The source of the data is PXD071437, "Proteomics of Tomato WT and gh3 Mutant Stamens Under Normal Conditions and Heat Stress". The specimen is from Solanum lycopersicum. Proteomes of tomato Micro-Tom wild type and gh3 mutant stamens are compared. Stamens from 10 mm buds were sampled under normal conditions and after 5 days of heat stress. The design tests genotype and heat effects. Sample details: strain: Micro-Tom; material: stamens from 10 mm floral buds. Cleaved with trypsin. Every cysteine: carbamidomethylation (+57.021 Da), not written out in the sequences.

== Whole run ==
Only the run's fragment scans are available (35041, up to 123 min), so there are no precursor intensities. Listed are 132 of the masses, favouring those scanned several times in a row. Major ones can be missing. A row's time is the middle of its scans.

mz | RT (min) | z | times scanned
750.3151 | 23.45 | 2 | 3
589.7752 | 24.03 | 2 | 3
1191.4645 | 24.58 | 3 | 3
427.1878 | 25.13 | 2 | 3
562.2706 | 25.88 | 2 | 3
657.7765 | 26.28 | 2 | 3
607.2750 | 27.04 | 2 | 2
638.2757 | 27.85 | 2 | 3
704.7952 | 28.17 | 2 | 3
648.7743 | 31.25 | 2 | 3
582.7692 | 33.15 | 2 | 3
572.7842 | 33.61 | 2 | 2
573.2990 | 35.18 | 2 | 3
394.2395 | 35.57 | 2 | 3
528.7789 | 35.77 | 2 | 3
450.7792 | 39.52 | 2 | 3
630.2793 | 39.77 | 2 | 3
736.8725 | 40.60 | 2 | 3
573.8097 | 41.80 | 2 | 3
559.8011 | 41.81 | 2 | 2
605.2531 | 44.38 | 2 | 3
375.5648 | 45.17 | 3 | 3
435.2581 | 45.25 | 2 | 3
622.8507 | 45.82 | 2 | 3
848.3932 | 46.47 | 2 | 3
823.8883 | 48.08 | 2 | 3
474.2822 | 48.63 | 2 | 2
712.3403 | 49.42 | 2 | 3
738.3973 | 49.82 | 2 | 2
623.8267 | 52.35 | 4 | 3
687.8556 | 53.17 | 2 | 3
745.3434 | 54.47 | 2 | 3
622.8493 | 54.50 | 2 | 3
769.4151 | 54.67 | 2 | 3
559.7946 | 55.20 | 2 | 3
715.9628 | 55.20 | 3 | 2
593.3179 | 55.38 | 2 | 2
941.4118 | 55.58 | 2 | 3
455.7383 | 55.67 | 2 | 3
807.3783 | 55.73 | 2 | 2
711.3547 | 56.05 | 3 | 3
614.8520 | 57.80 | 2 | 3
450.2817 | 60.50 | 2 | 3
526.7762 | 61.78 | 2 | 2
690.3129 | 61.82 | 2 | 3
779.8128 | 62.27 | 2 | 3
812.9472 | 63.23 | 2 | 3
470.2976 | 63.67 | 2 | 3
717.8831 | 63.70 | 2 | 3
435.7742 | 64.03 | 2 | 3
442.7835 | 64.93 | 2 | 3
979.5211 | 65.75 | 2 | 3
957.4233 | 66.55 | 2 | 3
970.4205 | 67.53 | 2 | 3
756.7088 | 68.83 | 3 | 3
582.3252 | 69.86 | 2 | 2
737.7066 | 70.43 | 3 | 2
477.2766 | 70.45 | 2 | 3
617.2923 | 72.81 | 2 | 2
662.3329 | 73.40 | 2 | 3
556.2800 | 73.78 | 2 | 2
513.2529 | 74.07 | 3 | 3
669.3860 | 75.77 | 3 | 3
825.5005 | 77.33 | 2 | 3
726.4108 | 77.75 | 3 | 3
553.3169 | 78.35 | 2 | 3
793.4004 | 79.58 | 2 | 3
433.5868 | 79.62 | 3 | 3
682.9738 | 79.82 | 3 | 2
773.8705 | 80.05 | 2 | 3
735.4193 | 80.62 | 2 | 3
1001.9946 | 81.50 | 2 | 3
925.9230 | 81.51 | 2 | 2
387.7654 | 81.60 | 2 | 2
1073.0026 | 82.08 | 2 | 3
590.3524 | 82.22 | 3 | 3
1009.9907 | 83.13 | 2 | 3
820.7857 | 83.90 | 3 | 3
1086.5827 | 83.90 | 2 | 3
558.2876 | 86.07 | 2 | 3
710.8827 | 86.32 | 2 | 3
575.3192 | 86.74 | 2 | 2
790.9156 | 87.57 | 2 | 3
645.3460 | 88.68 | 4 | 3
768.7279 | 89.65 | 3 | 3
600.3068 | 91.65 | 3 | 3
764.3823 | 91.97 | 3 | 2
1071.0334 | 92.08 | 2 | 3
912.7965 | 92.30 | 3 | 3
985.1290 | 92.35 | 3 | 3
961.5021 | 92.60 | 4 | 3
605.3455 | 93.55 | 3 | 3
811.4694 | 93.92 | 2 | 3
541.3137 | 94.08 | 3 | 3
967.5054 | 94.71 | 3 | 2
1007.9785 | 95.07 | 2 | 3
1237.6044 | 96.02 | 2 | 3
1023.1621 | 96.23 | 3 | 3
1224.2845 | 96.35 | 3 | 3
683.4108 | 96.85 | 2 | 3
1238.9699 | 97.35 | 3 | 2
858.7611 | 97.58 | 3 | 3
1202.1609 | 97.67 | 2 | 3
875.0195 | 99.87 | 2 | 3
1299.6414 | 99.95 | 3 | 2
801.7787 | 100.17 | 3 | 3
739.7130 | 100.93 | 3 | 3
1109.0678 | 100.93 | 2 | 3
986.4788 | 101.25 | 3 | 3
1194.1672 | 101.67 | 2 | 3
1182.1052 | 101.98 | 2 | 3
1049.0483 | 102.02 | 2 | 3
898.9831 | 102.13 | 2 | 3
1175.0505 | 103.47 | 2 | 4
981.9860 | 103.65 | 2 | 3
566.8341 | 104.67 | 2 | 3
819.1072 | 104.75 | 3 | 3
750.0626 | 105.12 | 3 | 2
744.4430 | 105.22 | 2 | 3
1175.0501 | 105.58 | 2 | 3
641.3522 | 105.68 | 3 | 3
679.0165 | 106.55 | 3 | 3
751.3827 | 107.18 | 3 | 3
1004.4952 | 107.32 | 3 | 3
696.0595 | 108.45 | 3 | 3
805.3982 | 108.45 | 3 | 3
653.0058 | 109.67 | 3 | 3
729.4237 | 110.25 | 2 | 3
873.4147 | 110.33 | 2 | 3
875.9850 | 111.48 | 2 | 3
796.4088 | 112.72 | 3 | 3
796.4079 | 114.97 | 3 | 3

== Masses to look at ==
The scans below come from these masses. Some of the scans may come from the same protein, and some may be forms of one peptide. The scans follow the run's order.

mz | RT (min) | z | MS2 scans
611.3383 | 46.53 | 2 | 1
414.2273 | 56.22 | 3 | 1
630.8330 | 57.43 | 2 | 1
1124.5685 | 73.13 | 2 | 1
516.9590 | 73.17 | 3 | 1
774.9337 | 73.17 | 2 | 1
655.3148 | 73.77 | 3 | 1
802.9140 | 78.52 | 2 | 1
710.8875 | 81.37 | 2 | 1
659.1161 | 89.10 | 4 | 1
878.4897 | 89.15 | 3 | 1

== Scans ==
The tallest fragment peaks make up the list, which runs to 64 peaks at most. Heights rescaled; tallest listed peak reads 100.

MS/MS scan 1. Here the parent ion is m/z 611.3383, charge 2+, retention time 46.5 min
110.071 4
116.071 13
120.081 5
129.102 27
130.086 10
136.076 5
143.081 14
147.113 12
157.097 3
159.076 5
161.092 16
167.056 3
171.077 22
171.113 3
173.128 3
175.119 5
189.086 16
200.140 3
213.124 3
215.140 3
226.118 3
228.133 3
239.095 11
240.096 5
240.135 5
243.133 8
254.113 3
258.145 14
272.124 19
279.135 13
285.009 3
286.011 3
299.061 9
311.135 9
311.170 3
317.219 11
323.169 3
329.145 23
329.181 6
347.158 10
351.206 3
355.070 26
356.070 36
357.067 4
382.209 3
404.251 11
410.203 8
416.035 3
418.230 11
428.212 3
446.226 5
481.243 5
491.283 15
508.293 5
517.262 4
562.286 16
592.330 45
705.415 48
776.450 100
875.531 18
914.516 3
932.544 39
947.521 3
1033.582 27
What it could be:
1. STTGVAITSSGLK | 99%
From: Voltage-dependent anion-selective channel protein (LOC101250327, A0A3Q7EA80)
Peaks accounted for:
* 147.113 = y1 +K
* 317.219 = y3 +GL
* 404.251 = y4 +S
* 491.283 = y5 +S
* 592.330 = y6 +T
* 705.415 = y7 +I
* 776.450 = y8 +A
* 932.544 = y10 +GV
* 1033.582 = y11 +T
* 189.086 = b2 +ST
* 347.158 = b4 +TG
* 446.226 = b5 +V
* 517.262 = b6 +A
* 129.102 = y1-H2O
* 130.086 = y1-NH3
* 508.293 = y11-H2O++
* 171.077 = b2-H2O
* 272.124 = b3-H2O
* 329.145 = b4-H2O
* 428.212 = b5-H2O
* 161.092 = a2
* 418.230 = a5
* 157.097 = int(GV)
* 159.076 = int(TG)
* 171.113 = int(VA)
* 215.140 = int(IT)
* 228.133 = int(GVA)
* 240.135 = int(TGV-H2O)
* 258.145 = int(TGV)
* 329.181 = int(TGVA)

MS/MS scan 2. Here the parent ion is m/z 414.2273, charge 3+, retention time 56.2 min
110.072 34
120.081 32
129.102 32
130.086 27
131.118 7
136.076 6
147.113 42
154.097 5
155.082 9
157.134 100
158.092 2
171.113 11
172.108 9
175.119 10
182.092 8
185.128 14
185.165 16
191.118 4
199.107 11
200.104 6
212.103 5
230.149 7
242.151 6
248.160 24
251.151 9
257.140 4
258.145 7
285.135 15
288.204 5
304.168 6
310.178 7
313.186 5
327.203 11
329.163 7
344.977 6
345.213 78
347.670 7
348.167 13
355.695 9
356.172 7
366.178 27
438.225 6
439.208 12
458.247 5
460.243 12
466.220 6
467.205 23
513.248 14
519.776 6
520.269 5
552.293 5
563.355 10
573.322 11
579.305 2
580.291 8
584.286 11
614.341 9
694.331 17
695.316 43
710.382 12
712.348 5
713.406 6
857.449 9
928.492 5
What it could be:
1. ALQAFHLDPTK | 99%
From: a variant or close relative of Serine hydroxymethyltransferase (LOC101256090, A0A3Q7GNF6)
Peaks accounted for:
* 147.113 = y1 +K
* 248.160 = y2 +T
* 345.213 = y3 +P
* 460.243 = y4 +D
* 573.322 = y5 +L
* 710.382 = y6 +H
* 355.695 = y6++
* 857.449 = y7 +F
* 928.492 = y8 +A
* 185.128 = b2 +AL
* 313.186 = b3 +Q
* 129.102 = y1-H2O
* 130.086 = y1-NH3
* 230.149 = y2-H2O
* 327.203 = y3-H2O
* 519.776 = y9-H2O++
* 520.269 = y9-NH3++
* 157.134 = a2
* 171.113 = int(PT-CO)
* 172.108 = int(QA-CO)
* 199.107 = int(PT)
* 200.104 = int(QA)
* 242.151 = int(LQ)
* 251.151 = int(HL)
* 257.140 = int(FH-CO)
* 285.135 = int(FH)
* 356.172 = int(AFH)
* 366.178 = int(HLD)
* 513.248 = int(FHLD)
* 110.072 = immonium H
* 120.081 = immonium F

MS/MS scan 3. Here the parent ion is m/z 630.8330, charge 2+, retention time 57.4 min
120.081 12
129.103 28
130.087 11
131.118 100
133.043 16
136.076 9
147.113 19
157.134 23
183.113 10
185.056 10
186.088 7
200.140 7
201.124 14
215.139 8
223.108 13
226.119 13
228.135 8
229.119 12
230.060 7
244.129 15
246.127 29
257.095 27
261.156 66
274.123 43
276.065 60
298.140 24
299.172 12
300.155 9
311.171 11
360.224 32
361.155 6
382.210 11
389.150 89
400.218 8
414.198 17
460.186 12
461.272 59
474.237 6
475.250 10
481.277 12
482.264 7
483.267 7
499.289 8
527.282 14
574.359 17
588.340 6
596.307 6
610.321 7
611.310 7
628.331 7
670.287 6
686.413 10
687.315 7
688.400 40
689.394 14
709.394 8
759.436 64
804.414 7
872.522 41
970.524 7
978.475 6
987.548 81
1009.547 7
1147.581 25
What it could be:
1. LCDLANITVNK | 99%
From: a variant or close relative of Serine hydroxymethyltransferase (LOC101256090, A0A3Q7GNF6)
Peaks accounted for:
* 147.113 = y1 +K
* 261.156 = y2 +N
* 360.224 = y3 +V
* 461.272 = y4 +T
* 574.359 = y5 +I
* 688.400 = y6 +N
* 759.436 = y7 +A
* 872.522 = y8 +L
* 987.548 = y9 +D
* 1147.581 = y10 +C
* 274.123 = b2 +LC
* 389.150 = b3 +D
* 687.315 = b6 +LAN
* 129.103 = y1-H2O
* 130.087 = y1-NH3
* 244.129 = y2-NH3
* 970.524 = y9-NH3
* 670.287 = b6-NH3
* 246.127 = a2
* 361.155 = a3
* 183.113 = int(TV-H2O)
* 186.088 = int(AN)
* 200.140 = int(NI-CO)
* 201.124 = int(TV)
* 215.139 = int(IT)
* 228.135 = int(NI)
* 229.119 = int(DL)
* 276.065 = int(CD)
* 299.172 = int(LAN)
* 300.155 = int(DLA)
* 400.218 = int(ANIT)
* 414.198 = int(DLAN)
* 460.186 = int(CDLA)
* 133.043 = immonium C(cam)
Probable co-eluting peptide: KTITLEVESSDTIDNVK, charge 3, m/z 631.33; its peaks: y4 475.250, y5 588.340, b6 686.413, y7 804.414, y9 978.475

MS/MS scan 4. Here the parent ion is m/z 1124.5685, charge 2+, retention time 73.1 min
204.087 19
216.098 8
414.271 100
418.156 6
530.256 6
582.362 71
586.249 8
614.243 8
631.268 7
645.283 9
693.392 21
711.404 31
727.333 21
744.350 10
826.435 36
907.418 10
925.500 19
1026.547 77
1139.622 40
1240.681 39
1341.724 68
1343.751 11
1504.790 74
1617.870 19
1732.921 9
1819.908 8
What it could be:
1. VDTNSNLYTTITVDEPAPGLK | 99%
From: Voltage-dependent anion-selective channel protein (LOC101250327, A0A3Q7EA80)
Peaks accounted for:
* 414.271 = y4
* 582.362 = y6 +PA
* 711.404 = y7 +E
* 826.435 = y8 +D
* 925.500 = y9 +V
* 1026.547 = y10 +T
* 1139.622 = y11 +I
* 1240.681 = y12 +T
* 1341.724 = y13 +T
* 1504.790 = y14 +Y
* 1617.870 = y15 +L
* 631.268 = b6
* 744.350 = b7 +L
* 907.418 = b8 +Y
* 693.392 = y7-H2O
* 614.243 = b6-NH3
* 727.333 = b7-NH3
* 216.098 = int(TN)
* 418.156 = int(DTNS)

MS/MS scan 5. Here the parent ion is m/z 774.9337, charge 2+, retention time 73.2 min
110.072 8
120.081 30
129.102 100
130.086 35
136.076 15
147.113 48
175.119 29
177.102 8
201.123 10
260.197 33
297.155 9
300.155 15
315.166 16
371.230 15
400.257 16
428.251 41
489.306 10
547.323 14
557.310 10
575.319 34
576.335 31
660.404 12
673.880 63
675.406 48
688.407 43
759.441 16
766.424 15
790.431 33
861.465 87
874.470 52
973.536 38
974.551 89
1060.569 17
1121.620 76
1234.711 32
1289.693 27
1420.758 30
What it could be:
1. KGELFLADVSTQLK | 99%
From: Voltage-dependent anion-selective channel protein (LOC101250327, A0A3Q7EA80)
Peaks accounted for:
* 147.113 = y1 +K
* 260.197 = y2 +L
* 489.306 = y4 +TQ
* 576.335 = y5 +S
* 675.406 = y6 +V
* 790.431 = y7 +D
* 861.465 = y8 +A
* 974.551 = y9 +L
* 1121.620 = y10 +F
* 1234.711 = y11 +L
* 1420.758 = y13 +GE
* 315.166 = b3 +KGE
* 428.251 = b4 +L
* 575.319 = b5 +F
* 688.407 = b6 +L
* 759.441 = b7 +A
* 874.470 = b8 +D
* 973.536 = b9 +V
* 1060.569 = b10 +S
* 129.102 = y1-H2O
* 130.086 = y1-NH3
* 371.230 = y3-NH3
* 297.155 = b3-H2O
* 557.310 = b5-H2O
* 400.257 = a4
* 547.323 = a5
* 660.404 = a6
* 766.424 = precursor-NH3++
* 300.155 = int(GEL)
* 120.081 = immonium F

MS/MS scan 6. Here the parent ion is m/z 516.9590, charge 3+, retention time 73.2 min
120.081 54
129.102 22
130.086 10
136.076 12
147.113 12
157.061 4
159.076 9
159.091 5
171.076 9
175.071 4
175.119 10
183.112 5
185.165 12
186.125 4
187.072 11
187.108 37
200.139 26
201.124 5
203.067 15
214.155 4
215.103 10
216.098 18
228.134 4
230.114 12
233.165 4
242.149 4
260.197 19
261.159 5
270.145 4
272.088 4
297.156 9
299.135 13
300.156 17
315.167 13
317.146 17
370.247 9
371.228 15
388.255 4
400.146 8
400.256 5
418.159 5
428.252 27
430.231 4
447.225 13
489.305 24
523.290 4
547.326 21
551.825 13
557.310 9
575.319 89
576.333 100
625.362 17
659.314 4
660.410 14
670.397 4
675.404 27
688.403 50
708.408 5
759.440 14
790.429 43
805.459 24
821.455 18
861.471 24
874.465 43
Same neutral mass as scan 5, in a different charge state and at about the same time. The peaks in common include that scan's b8, y1, y2, y4, y5, y6, y7 and y8.
What it could be:
1. KGELFLADVSTQLK | 99%
From: Voltage-dependent anion-selective channel protein (LOC101250327, A0A3Q7EA80)
Peaks accounted for:
* 147.113 = y1 +K
* 260.197 = y2 +L
* 388.255 = y3 +Q
* 489.305 = y4 +T
* 576.333 = y5 +S
* 675.404 = y6 +V
* 790.429 = y7 +D
* 861.471 = y8 +A
* 186.125 = b2 +KG
* 315.167 = b3 +E
* 428.252 = b4 +L
* 575.319 = b5 +F
* 688.403 = b6 +L
* 759.440 = b7 +A
* 874.465 = b8 +D
* 129.102 = y1-H2O
* 130.086 = y1-NH3
* 370.247 = y3-H2O
* 371.228 = y3-NH3
* 297.156 = b3-H2O
* 557.310 = b5-H2O
* 670.397 = b6-H2O
* 400.256 = a4
* 547.326 = a5
* 660.410 = a6
* 159.076 = int(GE-CO)
* 187.072 = int(GE)
* 187.108 = int(VS)
* 214.155 = int(QL-CO)
* 215.103 = int(DV)
* 230.114 = int(TQ)
* 233.165 = int(LF-CO)
* 242.149 = int(QL)
* 261.159 = int(LF)
* 299.135 = int(STQ-H2O)
* 300.156 = int(GEL)
* 317.146 = int(STQ)
* 430.231 = int(STQL)
* 447.225 = int(GELF)
* 120.081 = immonium F

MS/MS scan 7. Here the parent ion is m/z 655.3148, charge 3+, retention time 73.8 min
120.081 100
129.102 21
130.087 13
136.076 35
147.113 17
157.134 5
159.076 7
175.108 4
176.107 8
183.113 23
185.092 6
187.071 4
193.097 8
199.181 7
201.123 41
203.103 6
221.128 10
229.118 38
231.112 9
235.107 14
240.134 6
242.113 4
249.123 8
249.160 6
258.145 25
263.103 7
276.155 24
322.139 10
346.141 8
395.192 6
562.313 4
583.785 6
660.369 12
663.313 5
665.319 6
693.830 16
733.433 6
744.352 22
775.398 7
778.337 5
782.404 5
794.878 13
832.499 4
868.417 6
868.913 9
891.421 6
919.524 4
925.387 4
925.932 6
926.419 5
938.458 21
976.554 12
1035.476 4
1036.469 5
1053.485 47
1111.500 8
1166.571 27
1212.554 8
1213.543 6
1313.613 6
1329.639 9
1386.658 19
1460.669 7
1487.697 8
What it could be:
1. LDFTTGYIDYDRLDEK | 99%
From: a variant or close relative of Serine hydroxymethyltransferase (LOC101256090, A0A3Q7GNF6)
Peaks accounted for:
* 147.113 = y1 +K
* 276.155 = y2 +E
* 660.369 = y5 +RLD
* 775.398 = y6 +D
* 938.458 = y7 +Y
* 1053.485 = y8 +D
* 1166.571 = y9 +I
* 583.785 = y9++
* 1329.639 = y10 +Y
* 665.319 = y10++
* 1386.658 = y11 +G
* 693.830 = y11++
* 1487.697 = y12 +T
* 744.352 = y12++
* 794.878 = y13++ +T
* 868.417 = y14++ +F
* 925.932 = y15++ +D
* 229.118 = b2 +LD
* 1460.669 = b12
* 129.102 = y1-H2O
* 130.087 = y1-NH3
* 258.145 = y2-H2O
* 1035.476 = y8-H2O
* 1036.469 = y8-NH3
* 201.123 = a2
* 159.076 = int(TG)
* 175.108 = int(TT-CO)
* 185.092 = int(TT-H2O)
* 203.103 = int(TT)
* 221.128 = int(FT-CO)
* 231.112 = int(FT-H2O)
* 235.107 = int(DF-CO)
* 249.123 = int(FT)
* 263.103 = int(DF)
* 322.139 = int(TGY)
* 120.081 = immonium F
* 136.076 = immonium Y
* 868.913 = y14++ iso1

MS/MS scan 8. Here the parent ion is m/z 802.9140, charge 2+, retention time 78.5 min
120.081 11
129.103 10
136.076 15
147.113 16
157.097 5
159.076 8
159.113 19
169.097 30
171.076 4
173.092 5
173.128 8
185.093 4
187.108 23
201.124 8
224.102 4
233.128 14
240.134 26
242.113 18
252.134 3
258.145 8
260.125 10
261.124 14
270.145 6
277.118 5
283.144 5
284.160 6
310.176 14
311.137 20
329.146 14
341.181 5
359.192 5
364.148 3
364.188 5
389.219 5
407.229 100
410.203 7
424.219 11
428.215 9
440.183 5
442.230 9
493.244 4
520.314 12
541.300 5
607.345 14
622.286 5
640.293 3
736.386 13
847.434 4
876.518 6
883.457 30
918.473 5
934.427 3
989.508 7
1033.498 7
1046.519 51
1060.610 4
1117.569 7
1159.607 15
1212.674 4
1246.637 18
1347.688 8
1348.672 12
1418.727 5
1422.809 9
What it could be:
1. VSATSIYFESLPYK | 99%
From: a variant or close relative of Serine hydroxymethyltransferase (LOC101256090, A0A3Q7GNF6)
Peaks accounted for:
* 147.113 = y1 +K
* 310.176 = y2 +Y
* 407.229 = y3 +P
* 520.314 = y4 +L
* 607.345 = y5 +S
* 736.386 = y6 +E
* 883.457 = y7 +F
* 442.230 = y7++
* 1046.519 = y8 +Y
* 1159.607 = y9 +I
* 1246.637 = y10 +S
* 1347.688 = y11 +T
* 1418.727 = y12 +A
* 187.108 = b2 +VS
* 258.145 = b3 +A
* 359.192 = b4 +T
* 129.103 = y1-H2O
* 389.219 = y3-H2O
* 169.097 = b2-H2O
* 240.134 = b3-H2O
* 341.181 = b4-H2O
* 428.215 = b5-H2O
* 541.300 = b6-H2O
* 159.113 = a2
* 159.076 = int(SA)
* 173.092 = int(AT)
* 173.128 = int(SI-CO)
* 201.124 = int(SI)
* 233.128 = int(PY-CO)
* 242.113 = int(SAT-H2O)
* 260.125 = int(SAT)
* 261.124 = int(PY)
* 277.118 = int(FE)
* 283.144 = int(YF-CO)
* 311.137 = int(YF)
* 364.148 = int(FES)
* 364.188 = int(SIY)
* 440.183 = int(YFE)
* 120.081 = immonium F
* 136.076 = immonium Y

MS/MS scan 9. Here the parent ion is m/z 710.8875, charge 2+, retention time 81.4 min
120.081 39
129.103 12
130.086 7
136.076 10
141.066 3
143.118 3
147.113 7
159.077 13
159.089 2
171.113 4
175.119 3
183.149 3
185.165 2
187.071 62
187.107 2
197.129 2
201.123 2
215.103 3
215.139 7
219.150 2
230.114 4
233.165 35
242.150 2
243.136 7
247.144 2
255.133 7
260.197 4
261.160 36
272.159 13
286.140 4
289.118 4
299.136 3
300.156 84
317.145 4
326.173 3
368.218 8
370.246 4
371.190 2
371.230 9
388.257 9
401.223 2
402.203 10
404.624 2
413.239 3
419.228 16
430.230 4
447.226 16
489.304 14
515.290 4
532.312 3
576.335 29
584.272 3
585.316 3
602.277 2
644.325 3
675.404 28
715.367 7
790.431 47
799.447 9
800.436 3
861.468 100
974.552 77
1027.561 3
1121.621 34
Compared with scan 5, this peptide measures about 128.09 Da lighter. Shared peaks include scan 5's y2, y4, y5, y6, y7, y8, y9 and y10. Moved by the same mass: scan 5's b3 to 187.071 (b2 here), b4 to 300.156 (b3 here), b5 to 447.226 (b4 here).
What it could be:
1. GELFLADVSTQLK | 99%
From: Voltage-dependent anion-selective channel protein (LOC101250327, A0A3Q7EA80)
Peaks accounted for:
* 147.113 = y1 +K
* 260.197 = y2 +L
* 388.257 = y3 +Q
* 489.304 = y4 +T
* 576.335 = y5 +S
* 675.404 = y6 +V
* 790.431 = y7 +D
* 861.468 = y8 +A
* 974.552 = y9 +L
* 1121.621 = y10 +F
* 187.071 = b2 +GE
* 300.156 = b3 +L
* 447.226 = b4 +F
* 129.103 = y1-H2O
* 130.086 = y1-NH3
* 370.246 = y3-H2O
* 371.230 = y3-NH3
* 159.077 = a2
* 272.159 = a3
* 419.228 = a4
* 187.107 = int(VS)
* 215.103 = int(DV)
* 215.139 = int(EL-CO)
* 230.114 = int(TQ)
* 233.165 = int(LF-CO)
* 242.150 = int(QL)
* 243.136 = int(EL)
* 261.160 = int(LF)
* 286.140 = int(ADV)
* 299.136 = int(STQ-H2O)
* 317.145 = int(STQ)
* 430.230 = int(STQL)
* 120.081 = immonium F

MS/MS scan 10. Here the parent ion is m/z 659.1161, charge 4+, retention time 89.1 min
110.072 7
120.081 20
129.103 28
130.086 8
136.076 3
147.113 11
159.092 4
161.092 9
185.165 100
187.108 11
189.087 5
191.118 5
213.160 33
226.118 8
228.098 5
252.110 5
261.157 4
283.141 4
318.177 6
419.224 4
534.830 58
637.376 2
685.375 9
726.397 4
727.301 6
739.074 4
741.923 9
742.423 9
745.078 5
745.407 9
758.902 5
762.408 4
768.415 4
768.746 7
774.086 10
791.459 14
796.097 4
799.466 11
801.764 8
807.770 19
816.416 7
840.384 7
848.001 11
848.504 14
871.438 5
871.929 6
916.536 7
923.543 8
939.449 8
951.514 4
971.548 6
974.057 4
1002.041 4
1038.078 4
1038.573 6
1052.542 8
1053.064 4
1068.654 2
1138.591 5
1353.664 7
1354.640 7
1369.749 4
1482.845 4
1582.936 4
What it could be:
1. LVTSGTENHLVLWDLRPLGLTGNK | 99%
From: a variant or close relative of Serine hydroxymethyltransferase (LOC101256090, A0A3Q7GNF6)
Peaks accounted for:
* 147.113 = y1 +K
* 261.157 = y2 +N
* 318.177 = y3 +G
* 419.224 = y4 +T
* 799.466 = y8
* 1068.654 = y10 +LR
* 534.830 = y10++
* 1369.749 = y12 +WD
* 685.375 = y12++
* 1482.845 = y13 +L
* 741.923 = y13++
* 791.459 = y14++ +V
* 848.001 = y15++ +L
* 916.536 = y16++ +H
* 1038.078 = y18++ +EN
* 745.078 = y20+++ +GT
* 774.086 = y21+++ +S
* 807.770 = y22+++ +T
* 213.160 = b2 +LV
* 939.449 = b9
* 1052.542 = b10 +L
* 739.074 = b20+++
* 129.103 = y1-H2O
* 130.086 = y1-NH3
* 185.165 = a2
* 161.092 = int(TS-CO)
* 189.087 = int(TS)
* 252.110 = int(NH)
* 110.072 = immonium H
* 159.092 = immonium W
* 742.423 = y13++ iso1
* 745.407 = y20+++ iso1
* 848.504 = y15++ iso1
* 1038.573 = y18++ iso1

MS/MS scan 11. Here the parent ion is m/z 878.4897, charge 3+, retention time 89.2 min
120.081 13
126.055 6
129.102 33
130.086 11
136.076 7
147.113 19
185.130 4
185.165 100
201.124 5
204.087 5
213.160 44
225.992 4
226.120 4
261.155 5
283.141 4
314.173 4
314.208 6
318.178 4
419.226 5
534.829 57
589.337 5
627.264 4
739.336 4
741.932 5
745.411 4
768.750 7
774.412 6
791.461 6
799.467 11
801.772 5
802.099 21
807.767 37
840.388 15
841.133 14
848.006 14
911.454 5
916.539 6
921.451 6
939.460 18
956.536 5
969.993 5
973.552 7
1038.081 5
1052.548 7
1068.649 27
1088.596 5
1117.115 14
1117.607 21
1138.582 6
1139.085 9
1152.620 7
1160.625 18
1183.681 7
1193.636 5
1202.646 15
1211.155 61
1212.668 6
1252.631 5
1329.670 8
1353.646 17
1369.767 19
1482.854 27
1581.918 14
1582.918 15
Same neutral mass as scan 10, at another charge and at about the same time. The peaks in common include that scan's y12, y13, y13++, y14++, y15++, y16++, y18++ and y22+++.
What it could be:
1. LVTSGTENHLVLWDLRPLGLTGNK | 90%
From: a variant or close relative of Serine hydroxymethyltransferase (LOC101256090, A0A3Q7GNF6)
Peaks accounted for:
* 147.113 = y1 +K
* 261.155 = y2 +N
* 318.178 = y3 +G
* 419.226 = y4 +T
* 589.337 = y6 +GL
* 799.467 = y8 +PL
* 1068.649 = y10 +LR
* 534.829 = y10++
* 1183.681 = y11 +D
* 1369.767 = y12 +W
* 1482.854 = y13 +L
* 741.932 = y13++
* 1581.918 = y14 +V
* 791.461 = y14++
* 848.006 = y15++ +L
* 916.539 = y16++ +H
* 973.552 = y17++ +N
* 1038.081 = y18++ +E
* 1088.596 = y19++ +T
* 1117.115 = y20++ +G
* 1160.625 = y21++ +S
* 1211.155 = y22++ +T
* 807.767 = y22+++
* 213.160 = b2 +LV
* 314.208 = b3 +T
* 939.460 = b9
* 1052.548 = b10 +L
* 129.102 = y1-H2O
* 130.086 = y1-NH3
* 1202.646 = y22-NH3++
* 921.451 = b9-H2O
* 185.165 = a2
* 911.454 = a9
* 201.124 = int(VT)
* 1582.918 = y14 iso1

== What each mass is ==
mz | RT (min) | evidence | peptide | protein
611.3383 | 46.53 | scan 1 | STTGVAITSSGLK | Voltage-dependent anion-selective channel protein (A0A3Q7EA80)
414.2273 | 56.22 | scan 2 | ALQAFHLDPTK | a variant or close relative of Serine hydroxymethyltransferase (A0A3Q7GNF6)
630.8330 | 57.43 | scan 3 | LCDLANITVNK | a variant or close relative of Serine hydroxymethyltransferase (A0A3Q7GNF6)
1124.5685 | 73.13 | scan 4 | VDTNSNLYTTITVDEPAPGLK | Voltage-dependent anion-selective channel protein (A0A3Q7EA80)
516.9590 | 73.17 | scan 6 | KGELFLADVSTQLK | Voltage-dependent anion-selective channel protein (A0A3Q7EA80)
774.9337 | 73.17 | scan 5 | KGELFLADVSTQLK | Voltage-dependent anion-selective channel protein (A0A3Q7EA80)
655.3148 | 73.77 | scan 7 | LDFTTGYIDYDRLDEK | a variant or close relative of Serine hydroxymethyltransferase (A0A3Q7GNF6)
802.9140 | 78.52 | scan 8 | VSATSIYFESLPYK | a variant or close relative of Serine hydroxymethyltransferase (A0A3Q7GNF6)
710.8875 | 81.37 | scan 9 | GELFLADVSTQLK | Voltage-dependent anion-selective channel protein (A0A3Q7EA80)
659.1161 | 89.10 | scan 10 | LVTSGTENHLVLWDLRPLGLTGNK | a variant or close relative of Serine hydroxymethyltransferase (A0A3Q7GNF6)
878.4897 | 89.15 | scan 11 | LVTSGTENHLVLWDLRPLGLTGNK | a variant or close relative of Serine hydroxymethyltransferase (A0A3Q7GNF6)

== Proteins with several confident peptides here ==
- Scans 1, 4, 5, 6 and 9: 4 peptides of Voltage-dependent anion-selective channel protein (LOC101250327, A0A3Q7EA80). These scans cover residues 35-61 and 71-91 of its 276 residues.
- Scans 2, 3, 7, 8, 10 and 11: 5 peptides of Serine hydroxymethyltransferase (LOC101256090, A0A3Q7GNF6) or of its close relatives.